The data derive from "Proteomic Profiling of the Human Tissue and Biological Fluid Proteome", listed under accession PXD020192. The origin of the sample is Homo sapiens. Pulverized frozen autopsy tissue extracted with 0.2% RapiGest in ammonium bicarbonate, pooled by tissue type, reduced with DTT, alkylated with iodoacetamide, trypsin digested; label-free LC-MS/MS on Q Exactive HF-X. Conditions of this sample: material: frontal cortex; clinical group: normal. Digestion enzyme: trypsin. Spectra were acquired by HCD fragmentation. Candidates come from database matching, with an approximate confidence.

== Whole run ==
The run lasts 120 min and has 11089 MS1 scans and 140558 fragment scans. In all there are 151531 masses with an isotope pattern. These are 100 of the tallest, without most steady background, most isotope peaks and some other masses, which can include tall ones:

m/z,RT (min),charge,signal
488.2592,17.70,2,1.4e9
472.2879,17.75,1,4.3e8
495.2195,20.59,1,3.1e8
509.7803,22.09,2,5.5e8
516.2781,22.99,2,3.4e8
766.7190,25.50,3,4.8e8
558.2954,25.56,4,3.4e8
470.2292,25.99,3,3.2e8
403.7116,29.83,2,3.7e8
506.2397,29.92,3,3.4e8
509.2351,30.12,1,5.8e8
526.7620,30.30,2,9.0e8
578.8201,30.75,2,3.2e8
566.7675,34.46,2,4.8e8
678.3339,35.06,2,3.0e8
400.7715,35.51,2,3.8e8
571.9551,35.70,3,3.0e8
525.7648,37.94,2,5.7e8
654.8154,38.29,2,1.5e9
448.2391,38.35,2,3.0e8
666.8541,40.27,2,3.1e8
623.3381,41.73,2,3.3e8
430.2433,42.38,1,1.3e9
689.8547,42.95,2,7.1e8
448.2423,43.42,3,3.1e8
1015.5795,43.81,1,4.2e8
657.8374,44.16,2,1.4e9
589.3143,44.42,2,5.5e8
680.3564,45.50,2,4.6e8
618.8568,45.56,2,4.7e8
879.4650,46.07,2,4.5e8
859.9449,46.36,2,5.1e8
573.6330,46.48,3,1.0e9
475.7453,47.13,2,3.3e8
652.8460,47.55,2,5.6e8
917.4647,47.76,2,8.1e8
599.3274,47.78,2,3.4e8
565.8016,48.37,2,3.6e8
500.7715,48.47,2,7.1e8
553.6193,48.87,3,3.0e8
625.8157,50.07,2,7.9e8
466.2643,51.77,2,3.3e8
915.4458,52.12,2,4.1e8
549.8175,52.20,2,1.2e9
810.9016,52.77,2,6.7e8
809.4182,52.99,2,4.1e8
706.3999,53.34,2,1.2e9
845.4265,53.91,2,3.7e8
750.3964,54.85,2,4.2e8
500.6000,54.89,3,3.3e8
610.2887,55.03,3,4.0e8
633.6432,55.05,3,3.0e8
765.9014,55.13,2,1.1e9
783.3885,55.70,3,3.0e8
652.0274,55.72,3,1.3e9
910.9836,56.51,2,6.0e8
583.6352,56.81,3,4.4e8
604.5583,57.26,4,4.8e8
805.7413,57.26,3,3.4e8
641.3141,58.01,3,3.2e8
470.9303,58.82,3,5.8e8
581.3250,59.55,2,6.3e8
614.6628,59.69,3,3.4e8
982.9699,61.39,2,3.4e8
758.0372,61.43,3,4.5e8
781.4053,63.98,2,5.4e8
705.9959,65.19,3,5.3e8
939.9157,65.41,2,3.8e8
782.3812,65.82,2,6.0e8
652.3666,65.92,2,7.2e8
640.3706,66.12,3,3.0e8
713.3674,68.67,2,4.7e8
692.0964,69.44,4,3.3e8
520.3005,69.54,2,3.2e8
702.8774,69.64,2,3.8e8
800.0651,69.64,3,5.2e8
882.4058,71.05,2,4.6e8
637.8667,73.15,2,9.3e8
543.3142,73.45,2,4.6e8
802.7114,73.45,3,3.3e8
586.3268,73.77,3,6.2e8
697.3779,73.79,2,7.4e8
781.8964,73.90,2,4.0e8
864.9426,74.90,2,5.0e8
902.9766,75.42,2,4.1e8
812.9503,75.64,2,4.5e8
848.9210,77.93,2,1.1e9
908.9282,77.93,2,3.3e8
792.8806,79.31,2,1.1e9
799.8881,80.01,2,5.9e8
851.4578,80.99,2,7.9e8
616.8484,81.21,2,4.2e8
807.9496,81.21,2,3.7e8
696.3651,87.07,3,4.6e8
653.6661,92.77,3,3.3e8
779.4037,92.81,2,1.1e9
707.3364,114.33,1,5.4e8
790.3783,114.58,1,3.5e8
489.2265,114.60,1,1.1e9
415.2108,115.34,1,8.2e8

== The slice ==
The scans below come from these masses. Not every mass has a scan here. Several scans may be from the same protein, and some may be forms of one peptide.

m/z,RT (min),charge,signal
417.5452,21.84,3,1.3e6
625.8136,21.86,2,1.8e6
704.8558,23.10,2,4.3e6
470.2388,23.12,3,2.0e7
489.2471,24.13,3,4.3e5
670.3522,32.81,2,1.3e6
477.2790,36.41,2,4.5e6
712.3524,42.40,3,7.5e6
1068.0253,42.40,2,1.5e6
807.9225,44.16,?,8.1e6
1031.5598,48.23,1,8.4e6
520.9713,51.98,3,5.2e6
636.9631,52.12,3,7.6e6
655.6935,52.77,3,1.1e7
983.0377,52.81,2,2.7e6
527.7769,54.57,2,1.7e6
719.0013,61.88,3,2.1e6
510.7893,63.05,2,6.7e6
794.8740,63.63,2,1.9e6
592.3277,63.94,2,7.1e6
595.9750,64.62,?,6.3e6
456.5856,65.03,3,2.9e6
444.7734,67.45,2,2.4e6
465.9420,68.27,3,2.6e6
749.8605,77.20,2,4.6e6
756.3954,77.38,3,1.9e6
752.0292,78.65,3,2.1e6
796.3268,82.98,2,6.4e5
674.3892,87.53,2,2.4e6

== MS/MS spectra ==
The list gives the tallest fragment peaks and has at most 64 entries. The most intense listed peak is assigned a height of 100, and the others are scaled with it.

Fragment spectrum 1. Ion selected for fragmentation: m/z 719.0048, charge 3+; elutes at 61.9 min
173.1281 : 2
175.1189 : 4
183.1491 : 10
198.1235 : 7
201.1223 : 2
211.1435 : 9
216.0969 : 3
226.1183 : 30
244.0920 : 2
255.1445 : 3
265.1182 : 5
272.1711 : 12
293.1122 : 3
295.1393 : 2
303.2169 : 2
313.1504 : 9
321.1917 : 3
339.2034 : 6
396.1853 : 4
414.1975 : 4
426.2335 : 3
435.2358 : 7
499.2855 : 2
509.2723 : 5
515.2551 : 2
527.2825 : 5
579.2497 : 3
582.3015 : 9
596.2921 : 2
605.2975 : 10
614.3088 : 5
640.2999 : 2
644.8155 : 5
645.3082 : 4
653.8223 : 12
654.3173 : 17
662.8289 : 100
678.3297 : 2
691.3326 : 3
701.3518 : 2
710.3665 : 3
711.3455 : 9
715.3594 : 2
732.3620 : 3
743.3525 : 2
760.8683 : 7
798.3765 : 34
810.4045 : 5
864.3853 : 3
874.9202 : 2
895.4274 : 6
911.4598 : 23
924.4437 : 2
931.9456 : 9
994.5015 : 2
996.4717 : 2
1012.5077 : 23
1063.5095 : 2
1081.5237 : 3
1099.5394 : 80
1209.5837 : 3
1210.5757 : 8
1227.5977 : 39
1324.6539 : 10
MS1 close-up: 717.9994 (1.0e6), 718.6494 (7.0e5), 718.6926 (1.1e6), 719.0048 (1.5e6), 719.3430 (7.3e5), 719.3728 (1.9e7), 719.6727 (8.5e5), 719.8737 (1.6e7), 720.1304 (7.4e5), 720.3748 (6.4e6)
Interpretation: YENEVLQLEEDERFEGR
Match confidence: fairly high, 90%
Annotation:
m/z 175.1189: y1 +R
m/z 640.2999: y10++
m/z 760.8683: y12++ +LQ
m/z 810.4045: y13++ +V
m/z 874.9202: y14++ +E
m/z 931.9456: y15++ +N
m/z 996.4717: y16++ +E
m/z 293.1122: b2 +YE
m/z 265.1182: a2
Probable second peptide in the scan: IPQSTLSEFYPR [z=2] - b2 211.1435, y2 272.1711, b3 339.2034, b4 426.2335, y3 435.2358, b5 527.2825, y4 582.3015, y5 711.3455, y6 798.3765, y7 911.4598, y8 1012.5077, y9 1099.5394, y10 1227.5977, y11 1324.6539

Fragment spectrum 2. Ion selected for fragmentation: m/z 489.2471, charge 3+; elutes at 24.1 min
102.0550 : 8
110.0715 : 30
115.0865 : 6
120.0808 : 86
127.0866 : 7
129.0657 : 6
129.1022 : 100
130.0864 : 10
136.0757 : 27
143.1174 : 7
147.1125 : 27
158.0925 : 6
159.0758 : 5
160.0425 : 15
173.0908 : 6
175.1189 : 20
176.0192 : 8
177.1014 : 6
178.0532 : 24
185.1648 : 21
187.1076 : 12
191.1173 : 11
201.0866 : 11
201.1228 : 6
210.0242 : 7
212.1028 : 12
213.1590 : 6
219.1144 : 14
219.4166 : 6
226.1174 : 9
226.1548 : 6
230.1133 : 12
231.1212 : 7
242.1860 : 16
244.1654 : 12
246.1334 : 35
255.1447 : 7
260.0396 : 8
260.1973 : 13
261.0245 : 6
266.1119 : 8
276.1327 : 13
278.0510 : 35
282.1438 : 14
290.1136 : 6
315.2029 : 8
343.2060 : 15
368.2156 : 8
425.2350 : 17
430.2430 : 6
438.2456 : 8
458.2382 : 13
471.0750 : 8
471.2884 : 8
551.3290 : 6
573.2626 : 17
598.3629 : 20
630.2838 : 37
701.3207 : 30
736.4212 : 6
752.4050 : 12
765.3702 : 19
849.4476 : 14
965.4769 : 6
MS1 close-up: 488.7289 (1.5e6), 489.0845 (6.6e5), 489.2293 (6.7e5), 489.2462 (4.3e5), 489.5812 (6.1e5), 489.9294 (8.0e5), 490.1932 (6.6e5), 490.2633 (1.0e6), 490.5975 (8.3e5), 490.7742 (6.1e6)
Interpretation: (+57.02)-VIAC(+57.02)DGGGGALGHPK
Match confidence: low, 55%
Also possible: other [low, 45%]
Annotation:
m/z 147.1125: y1 +K
m/z 244.1654: y2 +P
m/z 191.1173: y3++ +H
m/z 438.2456: y4 +G
m/z 551.3290: y5 +L
m/z 965.4769: y11
m/z 130.0864: y1-NH3
m/z 226.1548: y2-H2O
m/z 129.1022: a1
m/z 242.1860: a2
m/z 110.0715: imm(H)

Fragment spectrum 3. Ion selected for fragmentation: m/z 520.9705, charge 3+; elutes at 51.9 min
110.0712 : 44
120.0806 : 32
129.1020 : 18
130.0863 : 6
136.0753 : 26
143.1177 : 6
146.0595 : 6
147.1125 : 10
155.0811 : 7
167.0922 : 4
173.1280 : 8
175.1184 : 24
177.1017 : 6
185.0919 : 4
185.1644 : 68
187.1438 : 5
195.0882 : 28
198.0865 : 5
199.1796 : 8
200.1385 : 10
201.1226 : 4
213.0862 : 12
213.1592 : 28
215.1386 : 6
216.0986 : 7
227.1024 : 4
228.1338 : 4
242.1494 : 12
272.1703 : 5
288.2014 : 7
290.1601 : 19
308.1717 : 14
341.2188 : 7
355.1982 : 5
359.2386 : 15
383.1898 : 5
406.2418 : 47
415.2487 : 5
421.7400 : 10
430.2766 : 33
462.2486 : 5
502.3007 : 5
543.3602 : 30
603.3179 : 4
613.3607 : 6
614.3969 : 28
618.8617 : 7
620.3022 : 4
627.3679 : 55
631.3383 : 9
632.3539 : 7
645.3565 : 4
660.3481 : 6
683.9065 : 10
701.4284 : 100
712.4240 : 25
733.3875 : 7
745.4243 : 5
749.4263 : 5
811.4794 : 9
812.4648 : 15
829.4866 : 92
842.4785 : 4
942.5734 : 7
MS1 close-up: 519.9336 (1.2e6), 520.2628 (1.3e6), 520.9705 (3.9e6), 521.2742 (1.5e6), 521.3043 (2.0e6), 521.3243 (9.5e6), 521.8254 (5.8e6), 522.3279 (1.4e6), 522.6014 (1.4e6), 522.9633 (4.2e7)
Interpretation: HGLPGIGLSTSLRPR
Match confidence: high, 99%
Annotation:
m/z 175.1184: y1 +R
m/z 272.1703: y2 +P
m/z 627.3679: y12++
m/z 683.9065: y13++ +L
m/z 712.4240: y14++ +G
m/z 195.0882: b2 +HG
m/z 308.1717: b3 +L
m/z 462.2486: b5 +PG
m/z 632.3539: b7 +IG
m/z 745.4243: b8 +L
m/z 618.8617: y12-NH3++
m/z 290.1601: b3-H2O
m/z 167.0922: a2
m/z 228.1338: internal-GIG
m/z 110.0712: imm(H)
Probable second peptide in the scan: VLQSALAAIR [z=2] - b2 213.1592, y2 288.2014, b3 341.2188, y3 359.2386, y4 430.2766, y5 543.3602, y6 614.3969, y7 701.4284, y8 829.4866, y9 942.5734

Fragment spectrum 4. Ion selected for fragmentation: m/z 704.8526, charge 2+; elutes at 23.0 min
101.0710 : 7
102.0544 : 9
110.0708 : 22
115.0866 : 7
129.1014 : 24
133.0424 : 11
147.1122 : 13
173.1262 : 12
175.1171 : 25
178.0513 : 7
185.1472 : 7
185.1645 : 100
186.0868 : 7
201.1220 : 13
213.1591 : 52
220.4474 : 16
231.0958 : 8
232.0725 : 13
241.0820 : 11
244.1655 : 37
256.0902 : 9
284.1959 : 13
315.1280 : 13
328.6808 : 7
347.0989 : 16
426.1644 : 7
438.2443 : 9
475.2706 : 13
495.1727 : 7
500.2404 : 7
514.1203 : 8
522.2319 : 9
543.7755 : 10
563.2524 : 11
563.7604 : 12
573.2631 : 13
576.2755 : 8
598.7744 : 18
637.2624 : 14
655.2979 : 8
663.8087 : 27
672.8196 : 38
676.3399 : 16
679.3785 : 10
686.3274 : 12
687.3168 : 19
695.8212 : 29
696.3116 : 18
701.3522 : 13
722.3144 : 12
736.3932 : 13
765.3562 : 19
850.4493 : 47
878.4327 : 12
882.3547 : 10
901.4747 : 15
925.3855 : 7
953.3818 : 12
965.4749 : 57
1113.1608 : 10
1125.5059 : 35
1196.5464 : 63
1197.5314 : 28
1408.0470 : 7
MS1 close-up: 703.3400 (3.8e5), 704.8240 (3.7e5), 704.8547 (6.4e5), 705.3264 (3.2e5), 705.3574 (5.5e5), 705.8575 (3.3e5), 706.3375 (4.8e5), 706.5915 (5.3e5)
Interpretation: VIAC(+57.02)DGGGGALGHPK
Match confidence: high, 99%
Annotation:
m/z 147.1122: y1 +K
m/z 244.1655: y2 +P
m/z 438.2443: y4 +GH
m/z 850.4493: y10
m/z 965.4749: y11 +D
m/z 1125.5059: y12 +C(+57.02)
m/z 563.2524: y12++
m/z 1196.5464: y13 +A
m/z 598.7744: y13++
m/z 213.1591: b2 +VI
m/z 284.1959: b3 +A
m/z 129.1014: y1-H2O
m/z 185.1645: a2
m/z 186.0868: internal-GGA
m/z 232.0725: internal-AC(+57.02)
m/z 347.0989: internal-AC(+57.02)D
m/z 110.0708: imm(H)
m/z 133.0424: imm(C(cam))

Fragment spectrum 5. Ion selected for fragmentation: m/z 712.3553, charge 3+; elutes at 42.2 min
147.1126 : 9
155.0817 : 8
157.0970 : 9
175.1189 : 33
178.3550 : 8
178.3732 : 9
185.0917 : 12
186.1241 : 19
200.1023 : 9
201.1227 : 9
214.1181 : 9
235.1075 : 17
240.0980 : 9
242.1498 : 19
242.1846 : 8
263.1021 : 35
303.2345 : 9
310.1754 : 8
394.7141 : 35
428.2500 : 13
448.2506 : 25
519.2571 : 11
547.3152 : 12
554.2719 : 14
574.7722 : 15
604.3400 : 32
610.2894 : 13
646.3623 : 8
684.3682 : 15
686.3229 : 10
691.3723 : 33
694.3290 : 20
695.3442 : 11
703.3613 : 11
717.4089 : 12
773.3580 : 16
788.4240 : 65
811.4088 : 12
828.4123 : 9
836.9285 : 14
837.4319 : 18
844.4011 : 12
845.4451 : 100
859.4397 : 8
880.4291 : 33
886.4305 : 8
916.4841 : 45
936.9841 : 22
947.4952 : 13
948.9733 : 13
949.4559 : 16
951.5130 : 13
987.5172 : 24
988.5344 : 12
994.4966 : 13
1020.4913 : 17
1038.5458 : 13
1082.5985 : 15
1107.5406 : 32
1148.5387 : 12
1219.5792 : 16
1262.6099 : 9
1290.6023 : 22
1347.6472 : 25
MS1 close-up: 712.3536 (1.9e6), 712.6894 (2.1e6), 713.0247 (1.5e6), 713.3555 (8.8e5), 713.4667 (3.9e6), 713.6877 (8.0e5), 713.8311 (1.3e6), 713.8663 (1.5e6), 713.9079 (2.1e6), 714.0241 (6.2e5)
Interpretation: FDLSGSRGEAQAAGPSGVSVSR
Match confidence: high, 99%
Annotation:
m/z 175.1189: y1 +R
m/z 448.2506: y4 +SVS
m/z 547.3152: y5 +V
m/z 604.3400: y6 +G
m/z 691.3723: y7 +S
m/z 788.4240: y8 +P
m/z 394.7141: y8++
m/z 845.4451: y9 +G
m/z 916.4841: y10 +A
m/z 987.5172: y11 +A
m/z 836.9285: y18++
m/z 880.4291: y19++ +S
m/z 936.9841: y20++ +L
m/z 994.4966: y21++ +D
m/z 263.1021: b2 +FD
m/z 949.4559: b9
m/z 1020.4913: b10 +A
m/z 1148.5387: b11 +Q
m/z 574.7722: b11++
m/z 1219.5792: b12 +A
m/z 610.2894: b12++
m/z 1290.6023: b13 +A
m/z 1347.6472: b14 +G
m/z 844.4011: b18++
m/z 828.4123: y9-NH3
m/z 235.1075: a2
m/z 1262.6099: a13
m/z 155.0817: internal-GP
m/z 157.0970: internal-GV
m/z 185.0917: internal-PS
m/z 200.1023: internal-AQ
m/z 201.1227: internal-LS
m/z 837.4319: y18++ isotope

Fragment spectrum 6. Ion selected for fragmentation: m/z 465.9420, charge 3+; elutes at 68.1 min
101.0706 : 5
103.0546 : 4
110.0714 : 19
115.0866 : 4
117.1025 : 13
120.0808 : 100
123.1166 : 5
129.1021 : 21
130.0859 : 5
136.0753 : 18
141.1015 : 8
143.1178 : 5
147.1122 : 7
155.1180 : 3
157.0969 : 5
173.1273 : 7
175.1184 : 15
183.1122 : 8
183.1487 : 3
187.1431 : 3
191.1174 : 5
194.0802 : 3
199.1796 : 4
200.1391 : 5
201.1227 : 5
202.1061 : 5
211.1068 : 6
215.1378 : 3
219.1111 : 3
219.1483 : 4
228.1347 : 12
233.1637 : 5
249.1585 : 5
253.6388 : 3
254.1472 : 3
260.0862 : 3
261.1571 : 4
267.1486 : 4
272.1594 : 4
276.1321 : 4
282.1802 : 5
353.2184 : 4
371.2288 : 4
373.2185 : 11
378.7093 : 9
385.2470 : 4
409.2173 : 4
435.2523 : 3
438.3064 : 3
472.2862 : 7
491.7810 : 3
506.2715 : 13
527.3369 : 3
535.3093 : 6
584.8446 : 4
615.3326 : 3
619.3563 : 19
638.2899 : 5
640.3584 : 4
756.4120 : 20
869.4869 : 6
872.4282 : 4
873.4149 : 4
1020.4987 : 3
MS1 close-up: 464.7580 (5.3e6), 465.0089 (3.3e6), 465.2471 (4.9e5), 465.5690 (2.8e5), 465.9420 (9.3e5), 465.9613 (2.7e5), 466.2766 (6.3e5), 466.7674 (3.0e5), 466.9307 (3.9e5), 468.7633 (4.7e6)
Interpretation: VQVSLLHFVPTR
Match confidence: high, 99%
Annotation:
m/z 175.1184: y1 +R
m/z 373.2185: y3 +PT
m/z 472.2862: y4 +V
m/z 619.3563: y5 +F
m/z 756.4120: y6 +H
m/z 378.7093: y6++
m/z 435.2523: y7++ +L
m/z 535.3093: y9++ +SL
m/z 584.8446: y10++ +V
m/z 228.1347: b2 +VQ
m/z 640.3584: y11-NH3++
m/z 211.1068: b2-NH3
m/z 200.1391: a2
m/z 173.1273: internal-SL-CO
m/z 183.1122: internal-SL-H2O
m/z 201.1227: internal-SL
m/z 101.0706: imm(Q)
m/z 110.0714: imm(H)
m/z 120.0808: imm(F)

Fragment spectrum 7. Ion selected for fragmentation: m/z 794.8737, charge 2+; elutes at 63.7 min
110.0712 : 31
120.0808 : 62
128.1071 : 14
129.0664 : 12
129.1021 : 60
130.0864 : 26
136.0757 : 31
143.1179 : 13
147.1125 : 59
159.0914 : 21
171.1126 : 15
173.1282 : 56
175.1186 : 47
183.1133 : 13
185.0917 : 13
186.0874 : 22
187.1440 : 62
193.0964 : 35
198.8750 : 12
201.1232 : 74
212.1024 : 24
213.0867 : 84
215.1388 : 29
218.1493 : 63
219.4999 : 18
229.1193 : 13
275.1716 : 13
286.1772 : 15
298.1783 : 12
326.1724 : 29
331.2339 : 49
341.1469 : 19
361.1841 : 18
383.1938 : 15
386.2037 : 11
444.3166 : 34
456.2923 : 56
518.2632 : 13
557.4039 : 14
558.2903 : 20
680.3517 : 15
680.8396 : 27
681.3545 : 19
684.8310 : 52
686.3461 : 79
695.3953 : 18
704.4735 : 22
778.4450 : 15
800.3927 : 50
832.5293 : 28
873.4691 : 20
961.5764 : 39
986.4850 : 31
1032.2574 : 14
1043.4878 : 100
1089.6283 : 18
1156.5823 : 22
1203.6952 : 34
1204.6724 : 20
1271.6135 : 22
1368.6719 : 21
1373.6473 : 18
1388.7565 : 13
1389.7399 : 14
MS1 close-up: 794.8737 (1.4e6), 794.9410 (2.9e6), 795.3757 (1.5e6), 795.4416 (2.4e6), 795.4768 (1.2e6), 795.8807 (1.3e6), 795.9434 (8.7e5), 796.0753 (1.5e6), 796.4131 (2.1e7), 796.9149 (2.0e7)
Interpretation: GYPDIGWNPVEGER
Match confidence: high, 99%
Annotation:
m/z 175.1186: y1 +R
m/z 361.1841: y3 +GE
m/z 686.3461: y6 +PVE
m/z 800.3927: y7 +N
m/z 986.4850: y8 +W
m/z 1043.4878: y9 +G
m/z 1156.5823: y10 +I
m/z 1271.6135: y11 +D
m/z 1368.6719: y12 +P
m/z 684.8310: y12++
m/z 193.0964: a2
m/z 326.1724: internal-PDI
m/z 383.1938: internal-PDIG
m/z 136.0757: imm(Y)
m/z 159.0914: imm(W)
Probable second peptide in the scan: VTGQNQEQFLLLAK [z=2] - y1 147.1125, b2 201.1232, y2 218.1493, y3 331.2339, b4 386.2037, y4 444.3166, y5 557.4039, y6 704.4735, y7 832.5293, y8 961.5764, y9 1089.6283, y12 1388.7565

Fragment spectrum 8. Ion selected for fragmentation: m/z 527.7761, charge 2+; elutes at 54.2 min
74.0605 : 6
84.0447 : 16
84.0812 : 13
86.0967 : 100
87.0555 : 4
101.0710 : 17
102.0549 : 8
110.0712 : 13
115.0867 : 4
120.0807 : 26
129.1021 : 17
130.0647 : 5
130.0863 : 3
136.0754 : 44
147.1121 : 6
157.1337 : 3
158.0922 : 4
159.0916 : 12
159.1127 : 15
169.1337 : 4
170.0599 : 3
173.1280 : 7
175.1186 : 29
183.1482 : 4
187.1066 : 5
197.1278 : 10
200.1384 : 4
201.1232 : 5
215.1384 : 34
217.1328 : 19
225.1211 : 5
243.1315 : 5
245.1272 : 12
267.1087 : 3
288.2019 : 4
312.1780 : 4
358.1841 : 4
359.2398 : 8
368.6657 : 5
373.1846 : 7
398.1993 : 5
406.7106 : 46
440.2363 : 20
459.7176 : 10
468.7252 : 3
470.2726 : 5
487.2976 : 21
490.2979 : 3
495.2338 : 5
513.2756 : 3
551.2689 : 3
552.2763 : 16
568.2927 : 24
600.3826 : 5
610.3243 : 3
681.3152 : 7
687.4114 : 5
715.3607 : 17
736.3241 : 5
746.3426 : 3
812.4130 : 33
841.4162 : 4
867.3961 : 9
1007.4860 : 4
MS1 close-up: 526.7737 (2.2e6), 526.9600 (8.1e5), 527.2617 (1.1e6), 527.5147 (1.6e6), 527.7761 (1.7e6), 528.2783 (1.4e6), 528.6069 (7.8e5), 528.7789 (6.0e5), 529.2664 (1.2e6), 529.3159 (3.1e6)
Interpretation: ELPFQGAHR
Match confidence: high, 99%
Annotation:
m/z 175.1186: y1 +R
m/z 312.1780: y2 +H
m/z 440.2363: y4 +GA
m/z 568.2927: y5 +Q
m/z 715.3607: y6 +F
m/z 358.1841: y6++
m/z 812.4130: y7 +P
m/z 406.7106: y7++
m/z 243.1315: b2 +EL
m/z 158.0922: y1-NH3
m/z 551.2689: y5-NH3
m/z 398.1993: y7-NH3++
m/z 225.1211: b2-H2O
m/z 102.0549: a1
m/z 215.1384: a2
m/z 217.1328: internal-PF-CO
m/z 245.1272: internal-PF
m/z 373.1846: internal-PFQ
m/z 84.0447: imm(E-H2O)
m/z 86.0967: imm(L/I)
m/z 101.0710: imm(Q)
m/z 110.0712: imm(H)
m/z 120.0807: imm(F)

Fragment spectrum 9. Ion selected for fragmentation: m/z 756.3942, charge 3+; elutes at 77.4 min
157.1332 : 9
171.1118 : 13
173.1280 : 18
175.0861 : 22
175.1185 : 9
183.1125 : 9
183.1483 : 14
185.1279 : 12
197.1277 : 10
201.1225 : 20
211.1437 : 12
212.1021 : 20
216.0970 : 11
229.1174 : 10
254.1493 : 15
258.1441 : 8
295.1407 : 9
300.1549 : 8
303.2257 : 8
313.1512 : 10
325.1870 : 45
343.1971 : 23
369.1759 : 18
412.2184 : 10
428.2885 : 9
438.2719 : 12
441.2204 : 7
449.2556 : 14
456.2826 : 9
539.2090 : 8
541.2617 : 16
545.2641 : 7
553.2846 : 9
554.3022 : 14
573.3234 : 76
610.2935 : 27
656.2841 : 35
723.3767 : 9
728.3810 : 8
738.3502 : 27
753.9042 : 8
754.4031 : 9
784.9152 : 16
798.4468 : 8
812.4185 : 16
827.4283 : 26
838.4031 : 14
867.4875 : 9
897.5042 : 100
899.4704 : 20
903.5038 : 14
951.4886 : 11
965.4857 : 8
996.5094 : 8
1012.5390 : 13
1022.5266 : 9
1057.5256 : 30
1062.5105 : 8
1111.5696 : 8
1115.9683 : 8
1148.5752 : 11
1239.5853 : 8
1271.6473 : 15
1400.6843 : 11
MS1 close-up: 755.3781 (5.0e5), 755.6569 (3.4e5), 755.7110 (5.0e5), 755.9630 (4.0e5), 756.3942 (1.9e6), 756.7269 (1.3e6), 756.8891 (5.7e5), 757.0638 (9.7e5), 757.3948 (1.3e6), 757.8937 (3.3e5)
Interpretation: AALSLPTNVEDVC(+57.02)PNIPSLEK
Match confidence: fairly high, 90%
Annotation:
m/z 573.3234: y5
m/z 897.5042: y8 +PNI
m/z 449.2556: y8++
m/z 1057.5256: y9 +C(+57.02)
m/z 1271.6473: y11 +DV
m/z 1400.6843: y12 +E
m/z 343.1971: b4
m/z 456.2826: b5 +L
m/z 867.4875: b9
m/z 1111.5696: b11 +ED
m/z 258.1441: y2-H2O
m/z 325.1870: b4-H2O
m/z 438.2719: b5-H2O
m/z 428.2885: a5
m/z 295.1407: internal-PTN-H2O
m/z 313.1512: internal-PTN
m/z 412.2184: internal-PTNV
m/z 541.2617: internal-PTNVE
m/z 656.2841: internal-PTNVED

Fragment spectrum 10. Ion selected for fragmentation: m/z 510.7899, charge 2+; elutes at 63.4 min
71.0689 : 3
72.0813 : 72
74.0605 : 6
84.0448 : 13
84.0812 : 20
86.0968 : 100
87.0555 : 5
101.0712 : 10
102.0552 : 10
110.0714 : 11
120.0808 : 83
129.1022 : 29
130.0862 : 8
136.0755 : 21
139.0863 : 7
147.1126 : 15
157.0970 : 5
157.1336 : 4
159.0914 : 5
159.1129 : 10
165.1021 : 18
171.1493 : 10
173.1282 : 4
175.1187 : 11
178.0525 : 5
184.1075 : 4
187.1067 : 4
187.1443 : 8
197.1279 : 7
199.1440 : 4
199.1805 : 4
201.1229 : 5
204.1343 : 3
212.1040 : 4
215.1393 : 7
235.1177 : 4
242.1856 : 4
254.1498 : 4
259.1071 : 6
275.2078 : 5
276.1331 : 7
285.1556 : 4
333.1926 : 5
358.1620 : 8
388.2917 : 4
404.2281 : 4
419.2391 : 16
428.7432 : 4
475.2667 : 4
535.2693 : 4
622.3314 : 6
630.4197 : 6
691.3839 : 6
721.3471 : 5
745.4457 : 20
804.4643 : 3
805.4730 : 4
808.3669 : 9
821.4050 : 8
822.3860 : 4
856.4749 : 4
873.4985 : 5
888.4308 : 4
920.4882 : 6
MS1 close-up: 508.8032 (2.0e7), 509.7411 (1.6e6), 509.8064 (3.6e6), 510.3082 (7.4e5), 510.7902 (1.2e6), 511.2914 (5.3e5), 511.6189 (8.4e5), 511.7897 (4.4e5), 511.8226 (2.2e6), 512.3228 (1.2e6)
Interpretation: FQDIEKIK
Match confidence: low, 50%
Also possible: FQDLEKLK [low, 50%]
These differ only by I and L, which have the same mass.
Annotation for the leading candidate:
m/z 147.1126: y1 +K
m/z 388.2917: y3 +KI
m/z 630.4197: y5 +IE
m/z 745.4457: y6 +D
m/z 873.4985: y7 +Q
m/z 276.1331: b2 +FQ
m/z 129.1022: y1-H2O
m/z 130.0862: y1-NH3
m/z 242.1856: y2-H2O
m/z 856.4749: y7-NH3
m/z 428.7432: y7-NH3++
m/z 259.1071: b2-NH3
m/z 358.1620: internal-DIE
m/z 84.0448: imm(E-H2O)
m/z 84.0812: imm(K-NH3)
m/z 86.0968: imm(L/I)
m/z 101.0712: imm(Q)
m/z 102.0552: imm(E)
m/z 120.0808: imm(F)

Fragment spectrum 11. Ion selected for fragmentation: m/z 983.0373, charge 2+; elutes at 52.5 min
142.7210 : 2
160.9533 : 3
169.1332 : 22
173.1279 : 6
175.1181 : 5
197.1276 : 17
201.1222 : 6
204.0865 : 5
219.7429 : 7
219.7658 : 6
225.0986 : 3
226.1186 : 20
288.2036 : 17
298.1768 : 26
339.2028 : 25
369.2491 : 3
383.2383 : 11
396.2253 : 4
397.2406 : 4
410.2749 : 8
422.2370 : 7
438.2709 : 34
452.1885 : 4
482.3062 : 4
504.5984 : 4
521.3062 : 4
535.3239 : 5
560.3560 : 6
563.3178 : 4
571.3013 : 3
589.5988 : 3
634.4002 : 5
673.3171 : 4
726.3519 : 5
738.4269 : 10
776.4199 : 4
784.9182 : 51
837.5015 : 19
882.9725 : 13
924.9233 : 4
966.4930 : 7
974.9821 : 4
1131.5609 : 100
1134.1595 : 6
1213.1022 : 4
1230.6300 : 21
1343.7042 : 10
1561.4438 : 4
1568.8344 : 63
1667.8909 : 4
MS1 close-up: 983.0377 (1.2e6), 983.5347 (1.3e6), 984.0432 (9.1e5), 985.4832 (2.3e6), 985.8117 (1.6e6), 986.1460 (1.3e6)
Interpretation: SLPVPQLVPETEDEKKR
Match confidence: high, 99%
Annotation:
m/z 175.1181: y1 +R
m/z 560.3560: y4 +EKK
m/z 1131.5609: y9
m/z 1230.6300: y10 +V
m/z 1343.7042: y11 +L
m/z 1568.8344: y13 +PQ
m/z 784.9182: y13++
m/z 1667.8909: y14 +V
m/z 882.9725: y15++ +P
m/z 201.1222: b2 +SL
m/z 298.1768: b3 +P
m/z 397.2406: b4 +V
m/z 173.1279: a2
m/z 369.2491: a4
m/z 169.1332: internal-PV-CO
m/z 197.1276: internal-PV
m/z 226.1186: internal-PQ
m/z 339.2028: internal-PQL
m/z 422.2370: internal-PVPQ
m/z 438.2709: internal-VPQL
m/z 535.3239: internal-PVPQL

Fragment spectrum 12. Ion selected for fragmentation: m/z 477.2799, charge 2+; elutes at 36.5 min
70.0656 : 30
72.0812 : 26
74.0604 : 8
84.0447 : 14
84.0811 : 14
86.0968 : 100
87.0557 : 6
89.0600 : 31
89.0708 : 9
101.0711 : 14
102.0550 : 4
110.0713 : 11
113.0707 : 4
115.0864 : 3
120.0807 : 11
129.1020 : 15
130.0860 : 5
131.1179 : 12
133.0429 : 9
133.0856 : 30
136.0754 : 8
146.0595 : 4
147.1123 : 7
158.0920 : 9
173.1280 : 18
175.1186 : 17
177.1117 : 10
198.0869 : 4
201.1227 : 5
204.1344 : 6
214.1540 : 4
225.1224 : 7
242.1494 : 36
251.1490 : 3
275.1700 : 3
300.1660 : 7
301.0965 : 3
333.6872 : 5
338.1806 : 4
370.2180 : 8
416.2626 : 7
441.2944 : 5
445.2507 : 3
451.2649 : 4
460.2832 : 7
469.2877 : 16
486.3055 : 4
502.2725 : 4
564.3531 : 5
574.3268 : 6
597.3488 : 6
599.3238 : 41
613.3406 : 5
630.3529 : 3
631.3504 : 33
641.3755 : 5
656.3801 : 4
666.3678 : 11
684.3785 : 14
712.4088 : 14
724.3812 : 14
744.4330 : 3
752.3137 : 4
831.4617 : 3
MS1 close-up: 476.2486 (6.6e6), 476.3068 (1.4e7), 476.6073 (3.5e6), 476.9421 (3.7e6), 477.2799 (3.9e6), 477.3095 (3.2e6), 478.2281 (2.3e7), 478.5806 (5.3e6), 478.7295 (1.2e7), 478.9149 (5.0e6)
Interpretation: LQLPGAAQR
Match confidence: fairly high, 85%
Also possible: other [very low, 15%]
Annotation:
m/z 175.1186: y1 +R
m/z 445.2507: y4 +AAQ
m/z 502.2725: y5 +G
m/z 599.3238: y6 +P
m/z 300.1660: y6++
m/z 712.4088: y7 +L
m/z 242.1494: b2 +LQ
m/z 158.0920: y1-NH3
m/z 225.1224: b2-NH3
m/z 214.1540: a2
m/z 70.0656: imm(P)
m/z 84.0447: imm(Q-NH3)
m/z 86.0968: imm(L/I)
m/z 101.0711: imm(Q)

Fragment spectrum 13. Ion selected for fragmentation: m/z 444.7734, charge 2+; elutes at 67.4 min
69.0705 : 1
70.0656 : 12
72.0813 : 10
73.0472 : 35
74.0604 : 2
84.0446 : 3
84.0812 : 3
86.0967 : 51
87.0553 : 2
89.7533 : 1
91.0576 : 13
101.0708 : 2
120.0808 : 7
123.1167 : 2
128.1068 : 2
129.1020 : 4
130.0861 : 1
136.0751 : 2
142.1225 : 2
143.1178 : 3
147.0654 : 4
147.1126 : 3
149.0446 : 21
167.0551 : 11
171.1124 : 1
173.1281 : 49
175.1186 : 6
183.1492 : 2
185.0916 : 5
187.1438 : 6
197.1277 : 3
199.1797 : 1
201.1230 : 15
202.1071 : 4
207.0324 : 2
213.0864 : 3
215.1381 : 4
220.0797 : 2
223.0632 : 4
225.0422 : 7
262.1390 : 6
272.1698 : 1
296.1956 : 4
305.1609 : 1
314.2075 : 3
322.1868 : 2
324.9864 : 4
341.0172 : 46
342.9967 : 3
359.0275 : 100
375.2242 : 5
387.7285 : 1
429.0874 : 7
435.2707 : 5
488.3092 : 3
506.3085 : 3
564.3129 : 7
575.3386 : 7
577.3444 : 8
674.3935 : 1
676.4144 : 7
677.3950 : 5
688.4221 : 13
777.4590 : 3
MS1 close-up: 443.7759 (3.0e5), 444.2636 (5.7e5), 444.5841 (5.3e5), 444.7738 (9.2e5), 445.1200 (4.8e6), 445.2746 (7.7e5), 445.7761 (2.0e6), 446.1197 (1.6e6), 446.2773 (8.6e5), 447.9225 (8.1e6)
Interpretation: SIISLLDK
Match confidence: high, 99%
Annotation:
m/z 147.1126: y1 +K
m/z 262.1390: y2 +D
m/z 375.2242: y3 +L
m/z 488.3092: y4 +L
m/z 575.3386: y5 +S
m/z 688.4221: y6 +I
m/z 201.1230: b2 +SI
m/z 314.2075: b3 +I
m/z 129.1020: y1-H2O
m/z 130.0861: y1-NH3
m/z 296.1956: b3-H2O
m/z 173.1281: a2
m/z 84.0812: imm(K-NH3)
m/z 86.0967: imm(L/I)

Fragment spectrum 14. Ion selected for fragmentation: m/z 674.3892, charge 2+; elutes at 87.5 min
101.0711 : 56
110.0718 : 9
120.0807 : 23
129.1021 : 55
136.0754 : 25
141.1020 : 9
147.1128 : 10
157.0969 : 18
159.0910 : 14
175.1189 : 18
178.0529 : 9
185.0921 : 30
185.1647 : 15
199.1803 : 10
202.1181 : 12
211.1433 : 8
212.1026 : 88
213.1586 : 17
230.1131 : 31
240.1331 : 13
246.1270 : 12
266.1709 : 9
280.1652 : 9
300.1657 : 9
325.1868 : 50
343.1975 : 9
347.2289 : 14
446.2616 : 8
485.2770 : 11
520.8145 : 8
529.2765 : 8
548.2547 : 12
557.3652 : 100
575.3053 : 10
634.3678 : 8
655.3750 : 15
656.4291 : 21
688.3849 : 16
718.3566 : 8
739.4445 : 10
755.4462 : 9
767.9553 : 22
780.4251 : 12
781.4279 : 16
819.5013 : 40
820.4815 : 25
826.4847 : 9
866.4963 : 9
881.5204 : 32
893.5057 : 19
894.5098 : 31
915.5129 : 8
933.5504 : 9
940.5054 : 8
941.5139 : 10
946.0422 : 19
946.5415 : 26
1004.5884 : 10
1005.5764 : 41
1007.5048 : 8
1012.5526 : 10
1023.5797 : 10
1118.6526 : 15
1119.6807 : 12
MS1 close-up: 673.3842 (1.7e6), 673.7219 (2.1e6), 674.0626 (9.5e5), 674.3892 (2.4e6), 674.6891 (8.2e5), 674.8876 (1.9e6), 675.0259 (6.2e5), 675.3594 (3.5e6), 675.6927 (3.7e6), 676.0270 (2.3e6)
Interpretation: (+57.02)-ATLWYVPLSLK
Match confidence: medium, 70%
Also possible: other [very low, 30%]
Annotation:
m/z 147.1128: y1 +K
m/z 347.2289: y3 +SL
m/z 557.3652: y5 +PL
m/z 656.4291: y6 +V
m/z 819.5013: y7 +Y
m/z 1005.5764: y8 +W
m/z 1118.6526: y9 +L
m/z 230.1131: b2 +(+57.02)-AT
m/z 343.1975: b3 +L
m/z 529.2765: b4 +W
m/z 129.1021: y1-H2O
m/z 212.1026: b2-H2O
m/z 325.1868: b3-H2O
m/z 101.0711: a1
m/z 202.1181: a2
m/z 211.1433: internal-PL
m/z 136.0754: imm(Y)
m/z 159.0910: imm(W)

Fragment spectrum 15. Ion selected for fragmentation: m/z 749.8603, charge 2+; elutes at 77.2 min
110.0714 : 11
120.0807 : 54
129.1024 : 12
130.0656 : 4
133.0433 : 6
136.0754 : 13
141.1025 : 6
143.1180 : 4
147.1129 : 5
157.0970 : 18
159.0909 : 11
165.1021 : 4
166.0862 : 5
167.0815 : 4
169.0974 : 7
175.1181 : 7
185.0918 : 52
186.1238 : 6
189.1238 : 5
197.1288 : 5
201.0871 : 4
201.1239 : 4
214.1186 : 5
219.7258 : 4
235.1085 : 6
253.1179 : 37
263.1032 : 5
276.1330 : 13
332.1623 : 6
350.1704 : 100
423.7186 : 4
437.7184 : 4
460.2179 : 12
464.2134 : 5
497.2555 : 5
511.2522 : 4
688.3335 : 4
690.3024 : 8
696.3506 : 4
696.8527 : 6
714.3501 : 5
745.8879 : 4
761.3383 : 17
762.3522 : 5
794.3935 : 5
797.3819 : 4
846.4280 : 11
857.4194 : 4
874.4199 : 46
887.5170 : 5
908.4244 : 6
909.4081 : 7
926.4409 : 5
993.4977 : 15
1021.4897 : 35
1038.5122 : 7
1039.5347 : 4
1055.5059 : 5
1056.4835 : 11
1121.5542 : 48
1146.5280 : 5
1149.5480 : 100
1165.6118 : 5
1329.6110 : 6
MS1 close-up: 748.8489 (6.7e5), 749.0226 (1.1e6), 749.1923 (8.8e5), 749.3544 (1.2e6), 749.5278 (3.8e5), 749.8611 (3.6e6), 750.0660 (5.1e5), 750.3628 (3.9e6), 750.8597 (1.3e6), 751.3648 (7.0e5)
Interpretation: FRC(+57.02)PEAIFQPSF
Match confidence: low, 50%
Also possible: FRC(+57.02)PEALFQPSF [low, 50%]
These differ only by I and L, which have the same mass.
Annotation for the leading candidate:
m/z 166.0862: y1 +F
m/z 253.1179: y2 +S
m/z 350.1704: y3 +P
m/z 690.3024: b5
m/z 761.3383: b6 +A
m/z 874.4199: b7 +I
m/z 437.7184: b7++
m/z 1021.4897: b8 +F
m/z 511.2522: b8++
m/z 1149.5480: b9 +Q
m/z 235.1085: y2-H2O
m/z 332.1623: y3-H2O
m/z 460.2179: y4-H2O
m/z 846.4280: a7
m/z 993.4977: a8
m/z 1121.5542: a9
m/z 157.0970: internal-PS-CO
m/z 167.0815: internal-PS-H2O
m/z 185.0918: internal-PS
m/z 201.0871: internal-EA
m/z 276.1330: internal-FQ
m/z 120.0807: imm(F)
m/z 133.0433: imm(C(cam))

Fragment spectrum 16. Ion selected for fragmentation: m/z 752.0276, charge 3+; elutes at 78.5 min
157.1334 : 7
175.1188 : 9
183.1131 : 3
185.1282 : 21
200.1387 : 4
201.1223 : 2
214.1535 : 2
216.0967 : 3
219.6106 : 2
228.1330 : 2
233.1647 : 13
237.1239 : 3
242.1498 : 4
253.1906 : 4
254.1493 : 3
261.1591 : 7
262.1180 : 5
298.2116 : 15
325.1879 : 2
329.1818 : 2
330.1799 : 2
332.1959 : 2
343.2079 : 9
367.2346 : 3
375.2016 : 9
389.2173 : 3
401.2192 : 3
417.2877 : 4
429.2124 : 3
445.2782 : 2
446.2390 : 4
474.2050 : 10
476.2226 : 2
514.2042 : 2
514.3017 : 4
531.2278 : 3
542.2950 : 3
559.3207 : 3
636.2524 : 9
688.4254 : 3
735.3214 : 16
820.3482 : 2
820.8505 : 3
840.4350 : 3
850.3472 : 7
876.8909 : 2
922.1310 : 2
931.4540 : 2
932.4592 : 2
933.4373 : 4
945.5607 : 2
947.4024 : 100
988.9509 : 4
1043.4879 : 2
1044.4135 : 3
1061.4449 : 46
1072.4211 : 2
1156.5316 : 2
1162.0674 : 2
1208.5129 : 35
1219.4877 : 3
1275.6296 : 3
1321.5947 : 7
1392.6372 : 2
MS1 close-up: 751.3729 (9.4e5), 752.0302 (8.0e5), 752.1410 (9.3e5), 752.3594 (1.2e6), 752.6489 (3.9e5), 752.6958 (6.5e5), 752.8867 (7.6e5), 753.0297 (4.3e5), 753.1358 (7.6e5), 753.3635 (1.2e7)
Interpretation: FLQLLC(+57.02)EGHNSDFQNYLR
Match confidence: fairly high, 90%
Annotation:
m/z 175.1188: y1 +R
m/z 840.4350: y6
m/z 1156.5316: y9 +NSD
m/z 820.3482: y13++
m/z 876.8909: y14++ +L
m/z 933.4373: y15++ +L
m/z 261.1591: b2 +FL
m/z 389.2173: b3 +Q
m/z 988.9509: y16-NH3++
m/z 233.1647: a2
m/z 820.8505: y13++ isotope

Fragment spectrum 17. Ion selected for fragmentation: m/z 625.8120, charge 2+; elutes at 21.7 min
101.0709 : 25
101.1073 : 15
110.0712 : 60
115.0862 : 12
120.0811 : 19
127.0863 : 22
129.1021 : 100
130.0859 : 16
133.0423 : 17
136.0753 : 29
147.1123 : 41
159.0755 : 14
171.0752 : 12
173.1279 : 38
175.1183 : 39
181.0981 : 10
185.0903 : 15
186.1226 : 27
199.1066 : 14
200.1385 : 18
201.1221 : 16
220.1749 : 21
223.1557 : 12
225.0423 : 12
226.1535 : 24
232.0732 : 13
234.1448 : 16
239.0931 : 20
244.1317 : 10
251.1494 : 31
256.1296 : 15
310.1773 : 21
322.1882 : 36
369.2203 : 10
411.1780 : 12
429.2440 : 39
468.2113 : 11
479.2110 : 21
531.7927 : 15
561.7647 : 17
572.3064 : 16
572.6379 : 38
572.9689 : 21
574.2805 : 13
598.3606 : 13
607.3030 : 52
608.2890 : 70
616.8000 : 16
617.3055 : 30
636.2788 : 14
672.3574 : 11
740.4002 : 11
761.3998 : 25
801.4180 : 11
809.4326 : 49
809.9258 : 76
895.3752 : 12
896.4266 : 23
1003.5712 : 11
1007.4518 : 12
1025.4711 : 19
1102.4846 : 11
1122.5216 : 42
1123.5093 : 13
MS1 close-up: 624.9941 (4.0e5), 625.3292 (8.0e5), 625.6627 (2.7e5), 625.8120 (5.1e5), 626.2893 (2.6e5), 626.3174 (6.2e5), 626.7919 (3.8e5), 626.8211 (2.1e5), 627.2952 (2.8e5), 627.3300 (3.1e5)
Interpretation: KPEFINC(+57.02)QSK
Match confidence: high, 99%
Annotation:
m/z 147.1123: y1 +K
m/z 234.1448: y2 +S
m/z 636.2788: y5 +NC(+57.02)Q
m/z 896.4266: y7 +FI
m/z 1025.4711: y8 +E
m/z 1122.5216: y9 +P
m/z 561.7647: y9++
m/z 226.1535: b2 +KP
m/z 129.1021: y1-H2O
m/z 130.0859: y1-NH3
m/z 1007.4518: y8-H2O
m/z 101.1073: a1
m/z 101.0709: imm(Q)
m/z 120.0811: imm(F)
m/z 133.0423: imm(C(cam))

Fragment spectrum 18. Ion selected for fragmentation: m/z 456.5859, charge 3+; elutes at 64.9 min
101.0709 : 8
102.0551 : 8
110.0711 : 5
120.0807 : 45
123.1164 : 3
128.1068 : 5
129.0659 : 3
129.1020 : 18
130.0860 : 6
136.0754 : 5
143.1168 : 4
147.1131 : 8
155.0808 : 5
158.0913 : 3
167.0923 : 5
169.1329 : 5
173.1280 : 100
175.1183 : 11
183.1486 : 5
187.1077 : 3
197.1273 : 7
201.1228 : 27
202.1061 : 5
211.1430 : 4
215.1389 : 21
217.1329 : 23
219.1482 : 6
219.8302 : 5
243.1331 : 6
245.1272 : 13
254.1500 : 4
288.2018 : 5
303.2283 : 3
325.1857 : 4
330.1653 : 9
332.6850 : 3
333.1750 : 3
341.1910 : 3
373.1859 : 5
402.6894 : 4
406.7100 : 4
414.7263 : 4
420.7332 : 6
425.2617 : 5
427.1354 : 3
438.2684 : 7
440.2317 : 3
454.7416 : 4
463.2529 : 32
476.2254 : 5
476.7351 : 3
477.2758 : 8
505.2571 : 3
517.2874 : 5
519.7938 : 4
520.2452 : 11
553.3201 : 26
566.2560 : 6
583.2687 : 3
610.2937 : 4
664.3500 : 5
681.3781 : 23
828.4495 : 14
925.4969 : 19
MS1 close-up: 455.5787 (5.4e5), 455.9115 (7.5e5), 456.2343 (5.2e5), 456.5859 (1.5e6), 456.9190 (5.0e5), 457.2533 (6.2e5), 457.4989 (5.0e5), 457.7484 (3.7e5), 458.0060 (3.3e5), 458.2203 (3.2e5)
Interpretation: SLELPFQGAHRL
Match confidence: high, 99%
Annotation:
m/z 288.2018: y2 +RL
m/z 425.2617: y3 +H
m/z 553.3201: y5 +GA
m/z 681.3781: y6 +Q
m/z 341.1910: y6++
m/z 828.4495: y7 +F
m/z 414.7263: y7++
m/z 925.4969: y8 +P
m/z 463.2529: y8++
m/z 519.7938: y9++ +L
m/z 201.1228: b2 +SL
m/z 330.1653: b3 +E
m/z 664.3500: y6-NH3
m/z 454.7416: y8-NH3++
m/z 173.1280: a2
m/z 129.0659: internal-GA
m/z 183.1486: internal-LP-CO
m/z 211.1430: internal-LP
m/z 215.1389: internal-LE-CO
m/z 217.1329: internal-PF-CO
m/z 243.1331: internal-LE
m/z 245.1272: internal-PF
m/z 373.1859: internal-PFQ
m/z 101.0709: imm(Q)
m/z 102.0551: imm(E)
m/z 110.0711: imm(H)
m/z 120.0807: imm(F)

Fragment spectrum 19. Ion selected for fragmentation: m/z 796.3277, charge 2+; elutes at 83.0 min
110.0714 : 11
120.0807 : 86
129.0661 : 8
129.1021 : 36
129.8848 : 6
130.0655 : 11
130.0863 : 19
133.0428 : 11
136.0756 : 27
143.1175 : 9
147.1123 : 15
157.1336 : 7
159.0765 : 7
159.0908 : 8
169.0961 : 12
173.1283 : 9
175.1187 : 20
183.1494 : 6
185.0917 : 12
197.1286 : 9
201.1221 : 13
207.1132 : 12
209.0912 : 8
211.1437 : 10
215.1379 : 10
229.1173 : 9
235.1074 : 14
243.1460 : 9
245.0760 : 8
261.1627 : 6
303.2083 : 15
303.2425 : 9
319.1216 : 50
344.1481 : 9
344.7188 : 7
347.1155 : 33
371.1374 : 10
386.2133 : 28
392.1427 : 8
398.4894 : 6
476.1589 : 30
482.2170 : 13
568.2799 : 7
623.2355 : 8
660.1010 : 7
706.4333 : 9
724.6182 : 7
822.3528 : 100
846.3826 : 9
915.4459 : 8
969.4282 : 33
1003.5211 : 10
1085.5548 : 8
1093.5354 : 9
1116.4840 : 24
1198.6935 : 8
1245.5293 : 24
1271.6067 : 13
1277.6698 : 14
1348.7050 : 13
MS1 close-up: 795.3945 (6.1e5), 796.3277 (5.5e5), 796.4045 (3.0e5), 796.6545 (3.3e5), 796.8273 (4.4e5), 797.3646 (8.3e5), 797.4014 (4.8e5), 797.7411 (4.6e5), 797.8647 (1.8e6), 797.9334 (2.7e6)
Interpretation: C(+57.02)WEFFPAGDC(+57.02)FR
Match confidence: high, 99%
Annotation:
m/z 175.1187: y1 +R
m/z 482.2170: y3 +C(+57.02)F
m/z 822.3528: y7
m/z 969.4282: y8 +F
m/z 1116.4840: y9 +F
m/z 1245.5293: y10 +E
m/z 347.1155: b2 +C(+57.02)W
m/z 476.1589: b3 +E
m/z 623.2355: b4 +F
m/z 133.0428: a1
m/z 319.1216: a2
m/z 129.0661: internal-AG
m/z 169.0961: internal-PA
m/z 120.0807: imm(F)
m/z 159.0908: imm(W)

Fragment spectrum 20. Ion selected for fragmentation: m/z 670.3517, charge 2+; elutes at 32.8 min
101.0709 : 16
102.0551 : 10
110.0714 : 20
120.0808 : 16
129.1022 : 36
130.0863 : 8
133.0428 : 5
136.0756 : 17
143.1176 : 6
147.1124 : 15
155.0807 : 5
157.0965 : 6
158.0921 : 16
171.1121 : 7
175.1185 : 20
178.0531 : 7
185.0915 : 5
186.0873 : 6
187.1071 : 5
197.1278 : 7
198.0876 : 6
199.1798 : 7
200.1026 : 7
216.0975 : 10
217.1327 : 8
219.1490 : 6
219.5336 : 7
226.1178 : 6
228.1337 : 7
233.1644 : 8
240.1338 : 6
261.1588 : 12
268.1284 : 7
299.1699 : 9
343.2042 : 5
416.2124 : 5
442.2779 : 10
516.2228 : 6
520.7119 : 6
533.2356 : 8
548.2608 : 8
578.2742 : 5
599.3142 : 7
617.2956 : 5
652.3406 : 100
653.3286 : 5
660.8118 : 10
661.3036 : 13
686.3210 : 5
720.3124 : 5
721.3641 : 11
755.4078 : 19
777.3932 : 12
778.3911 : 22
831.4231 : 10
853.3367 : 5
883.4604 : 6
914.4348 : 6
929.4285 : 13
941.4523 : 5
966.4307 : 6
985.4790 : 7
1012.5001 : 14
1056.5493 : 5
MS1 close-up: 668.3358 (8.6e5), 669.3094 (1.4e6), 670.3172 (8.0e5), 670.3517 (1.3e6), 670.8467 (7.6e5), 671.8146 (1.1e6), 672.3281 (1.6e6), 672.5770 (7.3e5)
Interpretation: LLQAVENNDAPR
Match confidence: fairly high, 85%
Also possible: other [very low, 15%]
Annotation:
m/z 175.1185: y1 +R
m/z 343.2042: y3 +AP
m/z 686.3210: y6 +NND
m/z 914.4348: y8 +VE
m/z 985.4790: y9 +A
m/z 158.0921: y1-NH3
m/z 548.2608: y10-H2O++
m/z 199.1798: a2
m/z 101.0709: imm(Q)
m/z 102.0551: imm(E)

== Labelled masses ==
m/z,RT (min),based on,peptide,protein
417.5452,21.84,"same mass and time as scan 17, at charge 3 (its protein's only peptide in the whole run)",KPEFINC(+57.02)QSK,STXBP6 (rests on one peptide)
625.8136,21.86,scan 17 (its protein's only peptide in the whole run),KPEFINC(+57.02)QSK,STXBP6 (rests on one peptide)
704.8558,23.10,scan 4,VIAC(+57.02)DGGGGALGHPK,NDUFS6
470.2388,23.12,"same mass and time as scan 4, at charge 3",VIAC(+57.02)DGGGGALGHPK,NDUFS6
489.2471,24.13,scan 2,(+57.02)-VIAC(+57.02)DGGGGALGHPK (uncertain),"NDUFS6, if the peptide is right"
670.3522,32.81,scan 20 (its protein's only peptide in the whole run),LLQAVENNDAPR,ANKRD24 (rests on one peptide)
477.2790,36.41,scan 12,LQLPGAAQR,KBTBD11
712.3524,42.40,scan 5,FDLSGSRGEAQAAGPSGVSVSR,KBTBD11
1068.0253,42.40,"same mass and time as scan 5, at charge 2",FDLSGSRGEAQAAGPSGVSVSR,KBTBD11
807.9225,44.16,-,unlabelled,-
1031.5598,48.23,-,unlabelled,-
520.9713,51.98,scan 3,HGLPGIGLSTSLRPR,RYR2
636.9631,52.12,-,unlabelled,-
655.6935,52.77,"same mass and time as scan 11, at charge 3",SLPVPQLVPETEDEKKR,ACOT7
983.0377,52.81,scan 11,SLPVPQLVPETEDEKKR,ACOT7
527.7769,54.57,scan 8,ELPFQGAHR,MAG
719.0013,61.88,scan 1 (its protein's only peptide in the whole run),YENEVLQLEEDERFEGR,SCN1B (rests on one peptide)
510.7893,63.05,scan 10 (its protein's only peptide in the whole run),FQDIEKIK (I or L uncertain),ADCY8 (or a close relative) (rests on one peptide)
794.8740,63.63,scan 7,GYPDIGWNPVEGER,RYR2
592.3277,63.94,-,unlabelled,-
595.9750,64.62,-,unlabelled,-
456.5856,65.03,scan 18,SLELPFQGAHRL,MAG
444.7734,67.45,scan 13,SIISLLDK,RYR2 (or a close relative)
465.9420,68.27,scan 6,VQVSLLHFVPTR,MAG
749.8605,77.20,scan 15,FRC(+57.02)PEAIFQPSF (I or L uncertain),ACTG1 (or a close relative)
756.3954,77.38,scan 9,AALSLPTNVEDVC(+57.02)PNIPSLEK,RYR2
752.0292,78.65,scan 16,FLQLLC(+57.02)EGHNSDFQNYLR,RYR2
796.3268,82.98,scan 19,C(+57.02)WEFFPAGDC(+57.02)FR,RYR2
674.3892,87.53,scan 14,(+57.02)-ATLWYVPLSLK (uncertain),"ACOT7, if the peptide is right"

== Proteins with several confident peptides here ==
- Scans 3, 7, 9, 13, 16 and 19: 6 peptides of Ryanodine receptor 2 (RYR2, Q92736). These scans cover residues 596-603, 1746-1760, 2284-2297, 3193-3213, 3842-3859 and 4948-4959 of its 4967 residues. 1 of the peptides could also come from a close relative.
- Scans 5 and 12: 2 peptides of Kelch repeat and BTB domain-containing protein 11 (KBTBD11, O94819). These scans cover residues 214-222 and 505-526 of its 623 residues.
- Scans 6, 8 and 18: 3 peptides of Myelin-associated glycoprotein (MAG, P20916). These scans cover residues 197-208 and 498-509 of its 626 residues.